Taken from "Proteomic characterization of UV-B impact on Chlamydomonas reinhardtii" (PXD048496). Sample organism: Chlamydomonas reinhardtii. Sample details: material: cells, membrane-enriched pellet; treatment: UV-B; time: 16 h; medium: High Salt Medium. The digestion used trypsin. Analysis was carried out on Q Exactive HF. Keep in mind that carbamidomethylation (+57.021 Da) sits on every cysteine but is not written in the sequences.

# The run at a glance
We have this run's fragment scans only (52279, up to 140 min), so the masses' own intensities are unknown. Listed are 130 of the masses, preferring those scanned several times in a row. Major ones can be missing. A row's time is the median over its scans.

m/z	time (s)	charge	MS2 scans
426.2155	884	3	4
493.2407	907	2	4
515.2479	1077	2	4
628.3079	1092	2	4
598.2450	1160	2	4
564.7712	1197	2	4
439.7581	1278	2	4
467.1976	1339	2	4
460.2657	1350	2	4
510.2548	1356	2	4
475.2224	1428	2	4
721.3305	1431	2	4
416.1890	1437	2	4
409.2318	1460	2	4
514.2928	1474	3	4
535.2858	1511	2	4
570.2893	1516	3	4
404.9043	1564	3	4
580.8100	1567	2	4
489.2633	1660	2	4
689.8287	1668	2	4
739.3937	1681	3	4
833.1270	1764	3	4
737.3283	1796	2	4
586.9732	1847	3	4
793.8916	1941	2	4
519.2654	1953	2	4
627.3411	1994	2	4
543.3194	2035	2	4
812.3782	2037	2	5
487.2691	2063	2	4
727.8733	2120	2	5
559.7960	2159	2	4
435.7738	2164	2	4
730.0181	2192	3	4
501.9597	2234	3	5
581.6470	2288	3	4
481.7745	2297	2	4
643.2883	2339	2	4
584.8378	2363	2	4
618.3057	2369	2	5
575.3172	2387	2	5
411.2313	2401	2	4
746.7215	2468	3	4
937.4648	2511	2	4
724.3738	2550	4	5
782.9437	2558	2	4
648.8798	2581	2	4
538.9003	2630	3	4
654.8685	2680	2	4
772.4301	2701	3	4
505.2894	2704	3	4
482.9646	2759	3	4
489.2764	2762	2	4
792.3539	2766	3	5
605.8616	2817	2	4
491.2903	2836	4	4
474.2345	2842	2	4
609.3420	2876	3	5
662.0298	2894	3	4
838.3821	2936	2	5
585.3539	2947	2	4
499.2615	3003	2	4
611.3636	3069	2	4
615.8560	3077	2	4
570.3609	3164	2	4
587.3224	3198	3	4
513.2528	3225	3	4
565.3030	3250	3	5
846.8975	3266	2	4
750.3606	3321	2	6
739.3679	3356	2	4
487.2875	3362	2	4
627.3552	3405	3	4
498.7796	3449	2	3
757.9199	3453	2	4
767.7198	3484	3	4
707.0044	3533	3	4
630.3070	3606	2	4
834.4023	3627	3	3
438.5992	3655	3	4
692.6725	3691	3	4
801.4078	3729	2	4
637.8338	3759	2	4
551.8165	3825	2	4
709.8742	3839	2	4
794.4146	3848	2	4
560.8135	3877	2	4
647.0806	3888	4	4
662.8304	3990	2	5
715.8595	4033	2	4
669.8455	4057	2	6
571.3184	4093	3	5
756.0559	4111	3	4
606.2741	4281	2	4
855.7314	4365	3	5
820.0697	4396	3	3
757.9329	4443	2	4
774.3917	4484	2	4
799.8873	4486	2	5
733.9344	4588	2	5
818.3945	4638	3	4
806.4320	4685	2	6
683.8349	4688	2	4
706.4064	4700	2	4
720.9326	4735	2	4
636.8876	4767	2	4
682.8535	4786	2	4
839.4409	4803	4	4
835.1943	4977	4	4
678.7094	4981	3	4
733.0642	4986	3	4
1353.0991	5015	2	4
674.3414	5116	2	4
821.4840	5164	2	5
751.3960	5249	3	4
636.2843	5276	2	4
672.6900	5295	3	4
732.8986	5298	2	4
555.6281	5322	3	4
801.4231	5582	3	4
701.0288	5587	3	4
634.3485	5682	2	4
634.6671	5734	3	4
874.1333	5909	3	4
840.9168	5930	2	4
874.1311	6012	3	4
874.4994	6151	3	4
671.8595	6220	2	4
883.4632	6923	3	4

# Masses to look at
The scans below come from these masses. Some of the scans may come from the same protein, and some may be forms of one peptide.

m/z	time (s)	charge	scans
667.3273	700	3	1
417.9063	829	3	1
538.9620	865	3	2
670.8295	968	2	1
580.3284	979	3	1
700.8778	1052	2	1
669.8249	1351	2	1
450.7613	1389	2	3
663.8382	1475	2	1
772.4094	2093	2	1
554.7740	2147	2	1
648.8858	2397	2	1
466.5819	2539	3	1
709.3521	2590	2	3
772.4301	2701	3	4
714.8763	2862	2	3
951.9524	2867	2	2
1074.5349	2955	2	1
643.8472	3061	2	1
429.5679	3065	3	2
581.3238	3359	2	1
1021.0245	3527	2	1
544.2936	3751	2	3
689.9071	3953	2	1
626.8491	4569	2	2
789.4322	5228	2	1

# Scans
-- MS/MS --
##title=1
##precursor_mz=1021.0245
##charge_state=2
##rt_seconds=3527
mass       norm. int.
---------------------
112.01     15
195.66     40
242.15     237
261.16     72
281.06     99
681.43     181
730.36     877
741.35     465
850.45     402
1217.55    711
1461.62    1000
Peptide call: LQVAELVAAACANPTAAENK
Estimated probability: 0.60
Protein: NAD(P)-binding domain-containing protein (CHLRE_06g269050v5, A0A2K3DN68), if the peptide is right
Peaks accounted for: 242.15 b2+; 261.16 y2+; 730.36 y7+; 1217.55 y12+

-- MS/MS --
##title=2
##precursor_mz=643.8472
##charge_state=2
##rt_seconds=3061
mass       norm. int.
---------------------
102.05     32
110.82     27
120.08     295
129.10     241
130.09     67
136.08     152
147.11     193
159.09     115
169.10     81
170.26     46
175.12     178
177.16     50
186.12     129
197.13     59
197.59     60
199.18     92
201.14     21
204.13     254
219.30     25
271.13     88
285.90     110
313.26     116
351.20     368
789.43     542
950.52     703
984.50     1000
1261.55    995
Peptide call: KGSAQIFGFFGK
Estimated probability: 0.90
Protein: NAD(P)-binding domain-containing protein (CHLRE_06g269050v5, A0A2K3DN68)
Peaks accounted for: 120.08 immonium F; 129.10 y1-H2O+; 130.09 y1-NH3+; 147.11 y1+; 169.10 b2-NH3+; 186.12 b2+; 204.13 y2+; 351.20 y3+; 789.43 b8+

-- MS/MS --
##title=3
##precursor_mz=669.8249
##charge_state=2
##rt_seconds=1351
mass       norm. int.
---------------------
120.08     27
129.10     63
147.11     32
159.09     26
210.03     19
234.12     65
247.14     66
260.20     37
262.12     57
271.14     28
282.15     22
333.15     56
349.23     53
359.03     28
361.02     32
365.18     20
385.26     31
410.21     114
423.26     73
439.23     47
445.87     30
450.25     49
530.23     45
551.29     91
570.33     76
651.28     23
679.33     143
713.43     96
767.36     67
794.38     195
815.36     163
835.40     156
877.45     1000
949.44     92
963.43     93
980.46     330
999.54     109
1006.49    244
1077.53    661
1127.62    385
Peptide call: NFAEPNNLYTR
Estimated probability: 0.90
Protein: Intraflagellar transport protein 22 (FAP9, A8HME3)
Peaks accounted for: 120.08 immonium F; 234.12 a2+; 262.12 b2+; 333.15 b3+; 439.23 y3+; 877.45 y7+; 1006.49 y8+; 1077.53 y9+

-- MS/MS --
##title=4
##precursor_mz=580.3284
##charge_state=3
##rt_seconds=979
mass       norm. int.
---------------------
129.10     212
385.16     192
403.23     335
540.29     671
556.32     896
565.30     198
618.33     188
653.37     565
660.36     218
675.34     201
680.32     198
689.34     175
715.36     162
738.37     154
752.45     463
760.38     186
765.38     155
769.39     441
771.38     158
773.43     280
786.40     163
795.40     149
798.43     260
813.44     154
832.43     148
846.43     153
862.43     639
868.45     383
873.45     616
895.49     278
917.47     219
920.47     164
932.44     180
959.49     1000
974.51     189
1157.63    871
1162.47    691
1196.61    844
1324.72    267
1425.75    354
Peptide call: ITVTKDDTIVLHGAGAK
Estimated probability: 0.99
Protein: Mitochondrial chaperonin 60 (cpn60C, I2FKQ9)
Peaks accounted for: 129.10 y1-H2O+; 403.23 y5+; 540.29 y6+; 653.37 y7+; 660.36 b12-NH3++; 752.45 y8+; 813.44 y16++; 1196.61 y12+; 1324.72 y13+; 1425.75 y14+

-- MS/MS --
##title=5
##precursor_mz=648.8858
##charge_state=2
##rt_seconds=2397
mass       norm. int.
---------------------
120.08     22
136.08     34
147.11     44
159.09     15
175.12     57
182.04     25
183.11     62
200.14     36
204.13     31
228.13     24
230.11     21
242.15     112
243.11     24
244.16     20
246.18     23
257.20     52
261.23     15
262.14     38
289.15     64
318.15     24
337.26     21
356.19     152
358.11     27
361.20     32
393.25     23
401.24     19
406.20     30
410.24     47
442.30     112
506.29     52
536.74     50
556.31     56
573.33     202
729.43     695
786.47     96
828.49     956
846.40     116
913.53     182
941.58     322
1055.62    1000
Peptide call: LQNIVGVPTSIR
Estimated probability: 0.99
Protein: ribose-5-phosphate isomerase (CHLRE_03g187450v5, A8IRQ1)
Peaks accounted for: 175.12 y1+; 200.14 int(NI-CO); 228.13 int(NI); 242.15 b2+; 243.11 int(QN); 356.19 b3+; 556.31 y5-NH3+; 573.33 y5+; 729.43 y7+; 828.49 y8+; 941.58 y9+; 1055.62 y10+

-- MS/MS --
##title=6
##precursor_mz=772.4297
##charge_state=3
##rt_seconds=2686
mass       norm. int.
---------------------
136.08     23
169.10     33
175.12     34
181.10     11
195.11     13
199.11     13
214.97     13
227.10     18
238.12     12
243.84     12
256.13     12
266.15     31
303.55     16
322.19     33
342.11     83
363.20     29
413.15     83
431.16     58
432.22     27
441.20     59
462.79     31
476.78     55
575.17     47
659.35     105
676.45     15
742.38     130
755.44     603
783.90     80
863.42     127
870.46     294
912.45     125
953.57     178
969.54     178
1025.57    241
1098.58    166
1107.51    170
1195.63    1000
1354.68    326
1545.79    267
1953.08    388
Peptide call: PAPPPPAPKPAVPEVDPAVELAR
Estimated probability: 0.90
Protein: NAD(P)-binding domain-containing protein (CHLRE_06g269050v5, A0A2K3DN68)
Peaks accounted for: 169.10 b2+; 175.12 y1+; 195.11 int(PP); 199.11 int(PE-CO); 227.10 int(PE); 266.15 b3+; 363.20 b4+; 441.20 int(PEVD); 755.44 y7+; 870.46 y8+; 969.54 y9+; 1025.57 y20++; 1098.58 y10+; 1195.63 y11+; 1953.08 y19+

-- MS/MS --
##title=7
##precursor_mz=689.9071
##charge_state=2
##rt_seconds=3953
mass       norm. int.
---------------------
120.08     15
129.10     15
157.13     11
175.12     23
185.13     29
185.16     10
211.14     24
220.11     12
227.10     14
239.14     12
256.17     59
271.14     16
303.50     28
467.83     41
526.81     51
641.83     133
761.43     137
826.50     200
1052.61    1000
Peptide call: LAAAPESPLQLLR
Estimated probability: 0.90
Protein: Photolyase/cryptochrome alpha/beta domain-containing protein (CHLRE_13g586350v5, A0A2K3D0R8)
Peaks accounted for: 157.13 a2+; 175.12 y1+; 185.13 b2+; 211.14 int(PL); 227.10 int(PE); 256.17 b3+; 526.81 y9++; 826.50 y7+; 1052.61 y9+

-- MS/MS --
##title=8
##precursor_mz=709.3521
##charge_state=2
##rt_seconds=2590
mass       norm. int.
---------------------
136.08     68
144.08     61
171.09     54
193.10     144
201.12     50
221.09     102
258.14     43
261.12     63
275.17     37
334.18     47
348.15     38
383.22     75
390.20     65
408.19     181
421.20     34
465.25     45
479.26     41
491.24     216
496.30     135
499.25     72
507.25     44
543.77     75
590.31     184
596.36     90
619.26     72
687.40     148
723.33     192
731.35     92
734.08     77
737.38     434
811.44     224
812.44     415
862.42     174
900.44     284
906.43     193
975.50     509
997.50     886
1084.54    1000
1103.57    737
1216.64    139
Peptide call: GYISPYFVTDQK
Estimated probability: 0.99
Protein: Mitochondrial chaperonin 60 (cpn60C, I2FKQ9)
Peaks accounted for: 136.08 immonium Y; 193.10 a2+; 201.12 int(IS); 221.09 b2+; 258.14 y2-NH3+; 261.12 int(PY); 275.17 y2+; 334.18 b3+; 348.15 int(SPY); 390.20 y3+; 408.19 int(PYF); 421.20 b4+; 491.24 y4+; 499.25 y8++; 507.25 int(PYFV); 590.31 y5+; 723.33 int(PYFVTD); 737.38 y6+; 900.44 y7+; 997.50 y8+; 1084.54 y9+

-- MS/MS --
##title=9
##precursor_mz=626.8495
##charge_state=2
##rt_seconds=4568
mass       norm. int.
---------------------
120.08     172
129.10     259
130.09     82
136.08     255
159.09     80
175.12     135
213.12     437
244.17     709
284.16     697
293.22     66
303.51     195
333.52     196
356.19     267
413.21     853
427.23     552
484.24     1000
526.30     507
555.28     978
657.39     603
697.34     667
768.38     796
Peptide call: (fo)-LAAEAAAAAAAVPK
Estimated probability: 0.90
Protein: NAD(P)-binding domain-containing protein (CHLRE_06g269050v5, A0A2K3DN68)
Peaks accounted for: 129.10 y1-H2O+; 130.09 y1-NH3+; 213.12 b2+; 244.17 y2+; 284.16 b3+; 413.21 b4+; 484.24 b5+; 555.28 b6+; 768.38 b9+

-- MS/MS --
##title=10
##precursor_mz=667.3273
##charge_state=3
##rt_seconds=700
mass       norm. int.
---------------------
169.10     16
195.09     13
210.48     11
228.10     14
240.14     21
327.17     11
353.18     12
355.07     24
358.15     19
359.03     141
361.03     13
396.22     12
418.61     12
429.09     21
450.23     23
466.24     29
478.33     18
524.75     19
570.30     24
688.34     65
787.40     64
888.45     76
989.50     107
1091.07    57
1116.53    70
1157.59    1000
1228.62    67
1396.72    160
Peptide call: ASSSSPSPAAPATTVTHTSSR
Estimated probability: 0.90
Protein: Photolyase/cryptochrome alpha/beta domain-containing protein (CHLRE_13g586350v5, A0A2K3D0R8)
Peaks accounted for: 169.10 int(PA); 228.10 b3-H2O+; 240.14 int(PAA); 327.17 int(SPAA); 353.18 int(PSPA); 450.23 y4+; 570.30 y11-H2O++; 688.34 y6+; 787.40 y7+; 888.45 y8+; 989.50 y9+; 1157.59 y11+; 1228.62 y12+; 1396.72 y14+

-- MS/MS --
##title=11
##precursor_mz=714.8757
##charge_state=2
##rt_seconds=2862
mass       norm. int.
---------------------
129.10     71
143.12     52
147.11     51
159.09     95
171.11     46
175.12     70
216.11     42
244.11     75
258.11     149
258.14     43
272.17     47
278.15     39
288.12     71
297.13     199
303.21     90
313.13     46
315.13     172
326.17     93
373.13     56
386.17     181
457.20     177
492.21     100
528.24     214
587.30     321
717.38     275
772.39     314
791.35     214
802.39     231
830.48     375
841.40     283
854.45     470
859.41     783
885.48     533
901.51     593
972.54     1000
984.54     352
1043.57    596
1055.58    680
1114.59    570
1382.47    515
Peptide call: (fo)-ASQAAAALLDADKR
Estimated probability: 0.75
Other contenders: AS(fo)QAAAALLDADKR [0.05]
Protein: NAD(P)-binding domain-containing protein (CHLRE_06g269050v5, A0A2K3DN68), if the peptide is right
Fragments explained for the first candidate: 175.12 y1+; 303.21 y2+; 315.13 b3+; 386.17 b4+; 457.20 b5+; 528.24 b6+; 717.38 y6+; 830.48 y7+; 901.51 y8+; 972.54 y9+; 1043.57 y10+

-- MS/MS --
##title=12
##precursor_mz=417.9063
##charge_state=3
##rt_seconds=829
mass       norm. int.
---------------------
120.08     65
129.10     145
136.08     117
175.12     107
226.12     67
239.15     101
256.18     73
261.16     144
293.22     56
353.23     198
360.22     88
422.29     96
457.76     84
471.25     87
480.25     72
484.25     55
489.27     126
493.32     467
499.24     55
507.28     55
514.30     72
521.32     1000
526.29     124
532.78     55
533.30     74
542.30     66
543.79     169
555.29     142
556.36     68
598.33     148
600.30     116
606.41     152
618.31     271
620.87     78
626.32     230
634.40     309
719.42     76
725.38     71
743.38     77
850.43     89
Peptide call: VRPPALEEVNK
Estimated probability: 0.99
Protein: NAD(P) transhydrogenase, mitochondrial (CHLRE_01g054500v5, A8JCP5)
Peaks accounted for: 120.08 b2-NH3++; 129.10 y1-H2O+; 239.15 b2-NH3+; 256.18 b2+; 261.16 y2+; 353.23 b3+; 360.22 y3+; 471.25 y4-H2O+; 489.27 y4+; 493.32 a5+; 521.32 b5+; 600.30 y5-H2O+; 606.41 a6+; 618.31 y5+; 634.40 b6+

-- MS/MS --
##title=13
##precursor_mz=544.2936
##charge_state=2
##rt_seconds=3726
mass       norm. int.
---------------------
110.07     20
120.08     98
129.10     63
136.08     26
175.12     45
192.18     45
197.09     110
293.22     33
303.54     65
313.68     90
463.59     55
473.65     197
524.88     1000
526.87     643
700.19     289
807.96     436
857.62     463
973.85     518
Peptide call: none found

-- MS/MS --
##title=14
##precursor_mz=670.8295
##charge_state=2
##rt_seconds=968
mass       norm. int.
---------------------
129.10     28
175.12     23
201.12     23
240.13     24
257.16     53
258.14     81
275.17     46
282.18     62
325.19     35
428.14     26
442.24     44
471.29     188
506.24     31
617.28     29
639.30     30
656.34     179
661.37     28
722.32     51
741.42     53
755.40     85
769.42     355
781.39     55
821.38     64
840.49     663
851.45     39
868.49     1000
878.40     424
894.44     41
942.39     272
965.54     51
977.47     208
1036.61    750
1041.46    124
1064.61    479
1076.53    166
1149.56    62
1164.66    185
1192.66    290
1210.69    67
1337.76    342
Peptide call: VTVVGYTDM(ox)PSR
Estimated probability: 0.90
Protein: NAD(P) transhydrogenase, mitochondrial (CHLRE_01g054500v5, A8JCP5)
Peaks accounted for: 175.12 y1+; 201.12 b2+; 282.18 b3-H2O+; 442.24 y4-CH4SO+; 506.24 y4+; 722.32 y6+; 821.38 y7-CH4SO+; 878.40 y8-CH4SO+; 942.39 y8+; 977.47 y9-CH4SO+; 1041.46 y9+; 1076.53 y10-CH4SO+

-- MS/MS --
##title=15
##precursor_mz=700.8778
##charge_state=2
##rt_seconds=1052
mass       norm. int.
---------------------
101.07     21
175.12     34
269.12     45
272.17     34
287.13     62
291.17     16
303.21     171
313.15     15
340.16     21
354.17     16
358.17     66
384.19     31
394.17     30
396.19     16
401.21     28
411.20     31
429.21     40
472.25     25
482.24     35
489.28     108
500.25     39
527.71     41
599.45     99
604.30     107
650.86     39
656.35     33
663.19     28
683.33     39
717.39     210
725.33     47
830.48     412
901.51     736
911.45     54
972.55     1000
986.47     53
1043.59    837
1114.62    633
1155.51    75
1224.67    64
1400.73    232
Peptide call: ASQAAAALLDADKR
Estimated probability: 0.99
Protein: NAD(P)-binding domain-containing protein (CHLRE_06g269050v5, A0A2K3DN68)
Peaks accounted for: 101.07 immonium Q; 175.12 y1+; 269.12 b3-H2O+; 287.13 b3+; 303.21 y2+; 340.16 b4-H2O+; 358.17 b4+; 411.20 b5-H2O+; 429.21 b5+; 472.25 y4-NH3+; 482.24 b6-H2O+; 489.28 y4+; 500.25 b6+; 604.30 y5+; 656.35 y13-H2O++; 717.39 y6+; 830.48 y7+; 901.51 y8+; 972.55 y9+; 1043.59 y10+; 1114.62 y11+; 1224.67 y12-H2O+

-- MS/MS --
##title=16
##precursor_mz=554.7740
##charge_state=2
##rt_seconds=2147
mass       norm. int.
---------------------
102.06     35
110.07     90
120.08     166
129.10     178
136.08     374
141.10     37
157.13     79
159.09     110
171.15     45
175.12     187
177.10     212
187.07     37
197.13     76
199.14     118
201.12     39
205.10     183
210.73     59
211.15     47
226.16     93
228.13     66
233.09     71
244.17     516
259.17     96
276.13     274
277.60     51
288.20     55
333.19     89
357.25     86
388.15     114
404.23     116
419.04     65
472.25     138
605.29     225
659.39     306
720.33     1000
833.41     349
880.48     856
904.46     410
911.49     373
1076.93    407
Peptide call: GFAISGGDAWK
Estimated probability: 0.99
Protein: Cytochrome P450 (CHLRE_08g373100v5, A0A2K3DHB8)
Peaks accounted for: 120.08 immonium F; 129.10 y1-H2O+; 177.10 a2+; 205.10 b2+; 276.13 b3+; 333.19 y2+; 404.23 y3+; 720.33 y7+; 833.41 y8+; 904.46 y9+

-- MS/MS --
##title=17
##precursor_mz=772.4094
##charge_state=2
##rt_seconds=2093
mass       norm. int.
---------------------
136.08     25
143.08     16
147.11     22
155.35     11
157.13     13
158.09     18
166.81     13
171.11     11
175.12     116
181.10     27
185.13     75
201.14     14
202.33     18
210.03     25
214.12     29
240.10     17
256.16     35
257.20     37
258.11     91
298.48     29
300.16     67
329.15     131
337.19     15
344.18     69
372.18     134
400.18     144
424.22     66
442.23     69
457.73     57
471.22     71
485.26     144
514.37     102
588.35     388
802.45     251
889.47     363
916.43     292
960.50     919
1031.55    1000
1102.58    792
Peptide call: AAIDAAAASVDTQLAR
Estimated probability: 0.99
Protein: Photolyase/cryptochrome alpha/beta domain-containing protein (CHLRE_13g586350v5, A0A2K3D0R8)
Peaks accounted for: 143.08 b2+; 157.13 int(AI-CO); 158.09 y1-NH3+; 175.12 y1+; 185.13 int(AI); 214.12 int(AAA); 256.16 b3+; 258.11 int(DAA); 300.16 int(AID); 329.15 int(DAAA); 424.22 b5-H2O+; 442.23 b5+; 588.35 y5+; 802.45 y7+; 889.47 y8+; 960.50 y9+; 1031.55 y10+; 1102.58 y11+

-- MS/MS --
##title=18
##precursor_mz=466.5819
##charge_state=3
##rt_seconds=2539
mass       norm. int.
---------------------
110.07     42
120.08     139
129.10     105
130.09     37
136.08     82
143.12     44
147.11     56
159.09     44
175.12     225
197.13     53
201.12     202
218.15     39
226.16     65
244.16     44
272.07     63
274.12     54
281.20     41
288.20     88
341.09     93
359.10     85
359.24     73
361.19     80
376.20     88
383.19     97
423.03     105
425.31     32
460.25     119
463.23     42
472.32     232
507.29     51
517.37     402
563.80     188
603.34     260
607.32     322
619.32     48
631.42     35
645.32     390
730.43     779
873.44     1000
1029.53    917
Peptide call: TVAPGVEVHFWR
Estimated probability: 0.99
Protein: Photolyase/cryptochrome alpha/beta domain-containing protein (CHLRE_13g586350v5, A0A2K3D0R8)
Peaks accounted for: 110.07 immonium H; 120.08 immonium F; 159.09 immonium W; 175.12 y1+; 201.12 b2+; 244.16 a3+; 361.19 y2+; 376.20 y9+++; 383.19 int(PGVE); 507.29 b6-H2O+; 563.80 y9++; 619.32 int(PGVEVH); 645.32 y4+; 873.44 y6+; 1029.53 y8+

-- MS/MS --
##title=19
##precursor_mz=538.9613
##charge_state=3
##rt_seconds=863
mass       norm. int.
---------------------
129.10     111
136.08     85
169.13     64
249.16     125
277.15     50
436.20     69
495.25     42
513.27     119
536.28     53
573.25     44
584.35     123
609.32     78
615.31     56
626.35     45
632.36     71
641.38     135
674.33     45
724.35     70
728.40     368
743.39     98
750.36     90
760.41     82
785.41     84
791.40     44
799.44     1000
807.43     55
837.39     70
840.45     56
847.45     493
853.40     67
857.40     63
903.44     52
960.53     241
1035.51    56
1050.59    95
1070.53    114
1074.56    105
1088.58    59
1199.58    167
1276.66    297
Peptide call: AAPVSTQLSQDELKK
Estimated probability: 0.90
Protein: ribose-5-phosphate isomerase (CHLRE_03g187450v5, A8IRQ1)
Peaks accounted for: 129.10 y1-H2O+; 513.27 int(PVSTQ); 536.28 y9-NH3++; 626.35 int(PVSTQL); 632.36 y5+; 743.39 y6-NH3+; 760.41 y6+; 847.45 y7+; 960.53 y8+; 1088.58 y9+; 1276.66 y11+

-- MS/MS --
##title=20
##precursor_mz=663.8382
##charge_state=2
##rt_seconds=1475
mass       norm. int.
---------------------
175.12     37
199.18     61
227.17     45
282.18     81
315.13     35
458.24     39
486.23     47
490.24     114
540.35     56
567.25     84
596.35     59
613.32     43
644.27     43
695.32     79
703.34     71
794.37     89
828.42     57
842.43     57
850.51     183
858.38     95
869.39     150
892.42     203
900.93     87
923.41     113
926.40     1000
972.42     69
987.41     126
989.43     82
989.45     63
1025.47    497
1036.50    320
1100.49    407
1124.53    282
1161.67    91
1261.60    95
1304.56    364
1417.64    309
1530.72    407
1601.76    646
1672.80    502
Peptide call: VTVVGYTDMPSR at M+2
Estimated probability: 0.99
Protein: NAD(P) transhydrogenase, mitochondrial (CHLRE_01g054500v5, A8JCP5)
Peaks accounted for: 175.12 y1+; 282.18 b3-H2O+; 490.24 y4+; 869.39 y7+; 926.40 y8+; 1025.47 y9+; 1124.53 y10+

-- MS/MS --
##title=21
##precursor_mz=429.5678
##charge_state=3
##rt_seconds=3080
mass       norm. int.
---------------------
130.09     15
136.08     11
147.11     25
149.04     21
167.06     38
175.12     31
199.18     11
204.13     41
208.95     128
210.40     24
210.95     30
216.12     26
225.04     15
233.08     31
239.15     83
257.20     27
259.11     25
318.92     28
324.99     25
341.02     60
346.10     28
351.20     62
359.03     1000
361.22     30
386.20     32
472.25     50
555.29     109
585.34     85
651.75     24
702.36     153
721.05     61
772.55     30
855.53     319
Same neutral mass as scan 2, in a different charge state and at about the same time. The peaks in common include scan 2's y1+, y2+ and y3+.
Peptide call: KGSAQIFGFFGK
Estimated probability: 0.99
Protein: NAD(P)-binding domain-containing protein (CHLRE_06g269050v5, A0A2K3DN68)
Peaks accounted for: 130.09 y1-NH3+; 147.11 y1+; 204.13 y2+; 351.20 y3+; 472.25 b5+; 555.29 y5+; 585.34 b6+; 702.36 y6+

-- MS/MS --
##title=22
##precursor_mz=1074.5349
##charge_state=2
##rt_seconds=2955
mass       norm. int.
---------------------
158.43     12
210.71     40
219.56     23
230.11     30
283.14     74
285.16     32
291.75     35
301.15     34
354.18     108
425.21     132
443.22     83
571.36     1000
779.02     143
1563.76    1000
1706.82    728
Peptide call: AASAAAAAGTEYLNEADPSVLR
Estimated probability: 0.60
Protein: Cytochrome P450 (CHLRE_08g373100v5, A0A2K3DHB8), if the peptide is right
Peaks accounted for: 230.11 b3+; 283.14 b4-H2O+; 301.15 b4+; 354.18 b5-H2O+; 425.21 b6-H2O+; 443.22 b6+; 571.36 y5+; 1563.76 y14+

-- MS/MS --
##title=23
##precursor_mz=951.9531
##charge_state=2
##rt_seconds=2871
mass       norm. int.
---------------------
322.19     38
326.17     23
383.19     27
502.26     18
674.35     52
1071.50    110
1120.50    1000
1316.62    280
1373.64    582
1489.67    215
Peptide call: FGPLDGPVPNEQNTDFR
Estimated probability: 0.90
Protein: Cytochrome P450 (CHLRE_08g373100v5, A0A2K3DHB8)
Peaks accounted for: 322.19 y2+; 326.17 int(PLD); 383.19 int(GPLD); 1120.50 y9+; 1316.62 y11+; 1373.64 y12+

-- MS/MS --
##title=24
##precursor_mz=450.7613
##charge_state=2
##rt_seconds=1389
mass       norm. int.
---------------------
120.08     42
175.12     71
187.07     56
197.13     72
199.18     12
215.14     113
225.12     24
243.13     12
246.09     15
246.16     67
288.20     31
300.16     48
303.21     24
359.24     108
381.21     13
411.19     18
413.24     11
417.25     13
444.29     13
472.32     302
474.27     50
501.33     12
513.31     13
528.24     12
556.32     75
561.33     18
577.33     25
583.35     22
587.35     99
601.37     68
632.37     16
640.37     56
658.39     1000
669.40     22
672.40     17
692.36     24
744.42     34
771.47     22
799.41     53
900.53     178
Peptide call: EIGELIAR
Estimated probability: 0.99
Protein: Mitochondrial chaperonin 60 (cpn60C, I2FKQ9)
Peaks accounted for: 175.12 y1+; 187.07 int(GE); 215.14 a2+; 225.12 b2-H2O+; 243.13 b2+; 246.16 y2+; 300.16 b3+; 359.24 y3+; 411.19 b4-H2O+; 413.24 int(IGEL); 472.32 y4+; 583.35 y5-H2O+; 601.37 y5+; 640.37 y6-H2O+; 658.39 y6+; 771.47 y7+

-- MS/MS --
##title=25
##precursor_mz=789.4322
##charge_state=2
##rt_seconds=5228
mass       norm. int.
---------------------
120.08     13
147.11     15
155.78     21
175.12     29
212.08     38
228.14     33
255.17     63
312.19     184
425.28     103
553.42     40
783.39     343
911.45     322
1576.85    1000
Peptide call: (fo)-LLGLEIGAPEAGQGPK
Estimated probability: 0.40
Protein: glutaredoxin-dependent peroxiredoxin (CHLRE_02g080900v5, A8I7V2), if the peptide is right
Peaks accounted for: 147.11 y1+; 255.17 b2+; 312.19 b3+; 425.28 b4+; 783.39 y8+; 911.45 y10+

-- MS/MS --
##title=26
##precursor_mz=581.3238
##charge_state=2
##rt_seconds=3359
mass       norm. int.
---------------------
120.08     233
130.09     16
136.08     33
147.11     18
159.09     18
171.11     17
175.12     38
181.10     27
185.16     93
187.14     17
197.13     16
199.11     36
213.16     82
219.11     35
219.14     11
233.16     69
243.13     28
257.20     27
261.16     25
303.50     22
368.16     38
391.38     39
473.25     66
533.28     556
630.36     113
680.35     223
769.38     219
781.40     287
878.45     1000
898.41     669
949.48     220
Peptide call: VLAPTFPGFGR
Estimated probability: 0.99
Protein: Photolyase/cryptochrome alpha/beta domain-containing protein (CHLRE_13g586350v5, A0A2K3D0R8)
Peaks accounted for: 120.08 immonium F; 171.11 int(PT-CO); 175.12 y1+; 181.10 int(PT-H2O); 185.16 a2+; 199.11 int(PT); 213.16 b2+; 533.28 y5+; 680.35 y6+; 781.40 y7+; 878.45 y8+; 949.48 y9+

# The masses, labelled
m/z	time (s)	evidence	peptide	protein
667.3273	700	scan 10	ASSSSPSPAAPATTVTHTSSR	Photolyase/cryptochrome alpha/beta domain-containing protein (A0A2K3D0R8)
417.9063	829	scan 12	VRPPALEEVNK	NAD(P) transhydrogenase, mitochondrial (A8JCP5)
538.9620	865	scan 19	AAPVSTQLSQDELKK	ribose-5-phosphate isomerase (A8IRQ1)
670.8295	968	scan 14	VTVVGYTDM(ox)PSR	NAD(P) transhydrogenase, mitochondrial (A8JCP5)
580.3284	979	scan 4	ITVTKDDTIVLHGAGAK	cpn60C
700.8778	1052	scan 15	ASQAAAALLDADKR	NAD(P)-binding domain-containing protein (A0A2K3DN68)
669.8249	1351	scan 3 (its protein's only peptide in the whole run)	NFAEPNNLYTR	FAP9 (rests on one peptide)
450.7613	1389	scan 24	EIGELIAR	cpn60C
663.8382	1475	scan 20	VTVVGYTDMPSR at M+2	NAD(P) transhydrogenase, mitochondrial (A8JCP5)
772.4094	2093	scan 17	AAIDAAAASVDTQLAR	Photolyase/cryptochrome alpha/beta domain-containing protein (A0A2K3D0R8)
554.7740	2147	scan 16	GFAISGGDAWK	Cytochrome P450 (A0A2K3DHB8)
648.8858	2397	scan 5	LQNIVGVPTSIR	ribose-5-phosphate isomerase (A8IRQ1)
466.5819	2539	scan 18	TVAPGVEVHFWR	Photolyase/cryptochrome alpha/beta domain-containing protein (A0A2K3D0R8)
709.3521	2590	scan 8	GYISPYFVTDQK	cpn60C
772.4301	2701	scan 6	PAPPPPAPKPAVPEVDPAVELAR	NAD(P)-binding domain-containing protein (A0A2K3DN68)
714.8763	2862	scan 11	(fo)-ASQAAAALLDADKR (uncertain)	NAD(P)-binding domain-containing protein (A0A2K3DN68), if the peptide is right
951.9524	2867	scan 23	FGPLDGPVPNEQNTDFR	Cytochrome P450 (A0A2K3DHB8)
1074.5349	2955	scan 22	AASAAAAAGTEYLNEADPSVLR (uncertain)	Cytochrome P450 (A0A2K3DHB8), if the peptide is right
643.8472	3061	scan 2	KGSAQIFGFFGK	NAD(P)-binding domain-containing protein (A0A2K3DN68)
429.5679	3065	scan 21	KGSAQIFGFFGK	NAD(P)-binding domain-containing protein (A0A2K3DN68)
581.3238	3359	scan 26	VLAPTFPGFGR	Photolyase/cryptochrome alpha/beta domain-containing protein (A0A2K3D0R8)
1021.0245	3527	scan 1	LQVAELVAAACANPTAAENK (uncertain)	NAD(P)-binding domain-containing protein (A0A2K3DN68), if the peptide is right
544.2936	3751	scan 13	unlabelled	-
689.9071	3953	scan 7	LAAAPESPLQLLR	Photolyase/cryptochrome alpha/beta domain-containing protein (A0A2K3D0R8)
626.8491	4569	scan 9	(fo)-LAAEAAAAAAAVPK	NAD(P)-binding domain-containing protein (A0A2K3DN68)
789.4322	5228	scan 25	(fo)-LLGLEIGAPEAGQGPK (only a guess)	glutaredoxin-dependent peroxiredoxin (A8I7V2), if the peptide is right

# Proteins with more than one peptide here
- Scans 2, 6, 9, 15 and 21: 4 peptides of NAD(P)-binding domain-containing protein (CHLRE_06g269050v5, A0A2K3DN68). These scans cover residues 365-378, 479-490, 702-724 and 735-748 of its 898 residues. Scans 1 and 11 may belong here too.
- Scans 4, 8 and 24: 3 peptides of Mitochondrial chaperonin 60 (cpn60C, I2FKQ9). These scans cover residues 184-191, 225-236 and 350-366 of its 571 residues.
- Scans 5 and 19: 2 peptides of ribose-5-phosphate isomerase (CHLRE_03g187450v5, A8IRQ1). These scans cover residues 24-38 and 78-89 of its 269 residues.
- Scans 7, 10, 17, 18 and 26: 5 peptides of Photolyase/cryptochrome alpha/beta domain-containing protein (CHLRE_13g586350v5, A0A2K3D0R8). These scans cover residues 80-100, 351-366, 368-380, 484-495 and 545-555 of its 804 residues.
- Scans 12, 14 and 20: 2 peptides of NAD(P) transhydrogenase, mitochondrial (CHLRE_01g054500v5, A8JCP5). These scans cover residues 141-151 and 377-388 of its 1094 residues.
- Scans 16 and 23: 2 peptides of Cytochrome P450 (CHLRE_08g373100v5, A0A2K3DHB8). These scans cover residues 166-176 and 488-504 of its 586 residues. Scan 22 may belong here too.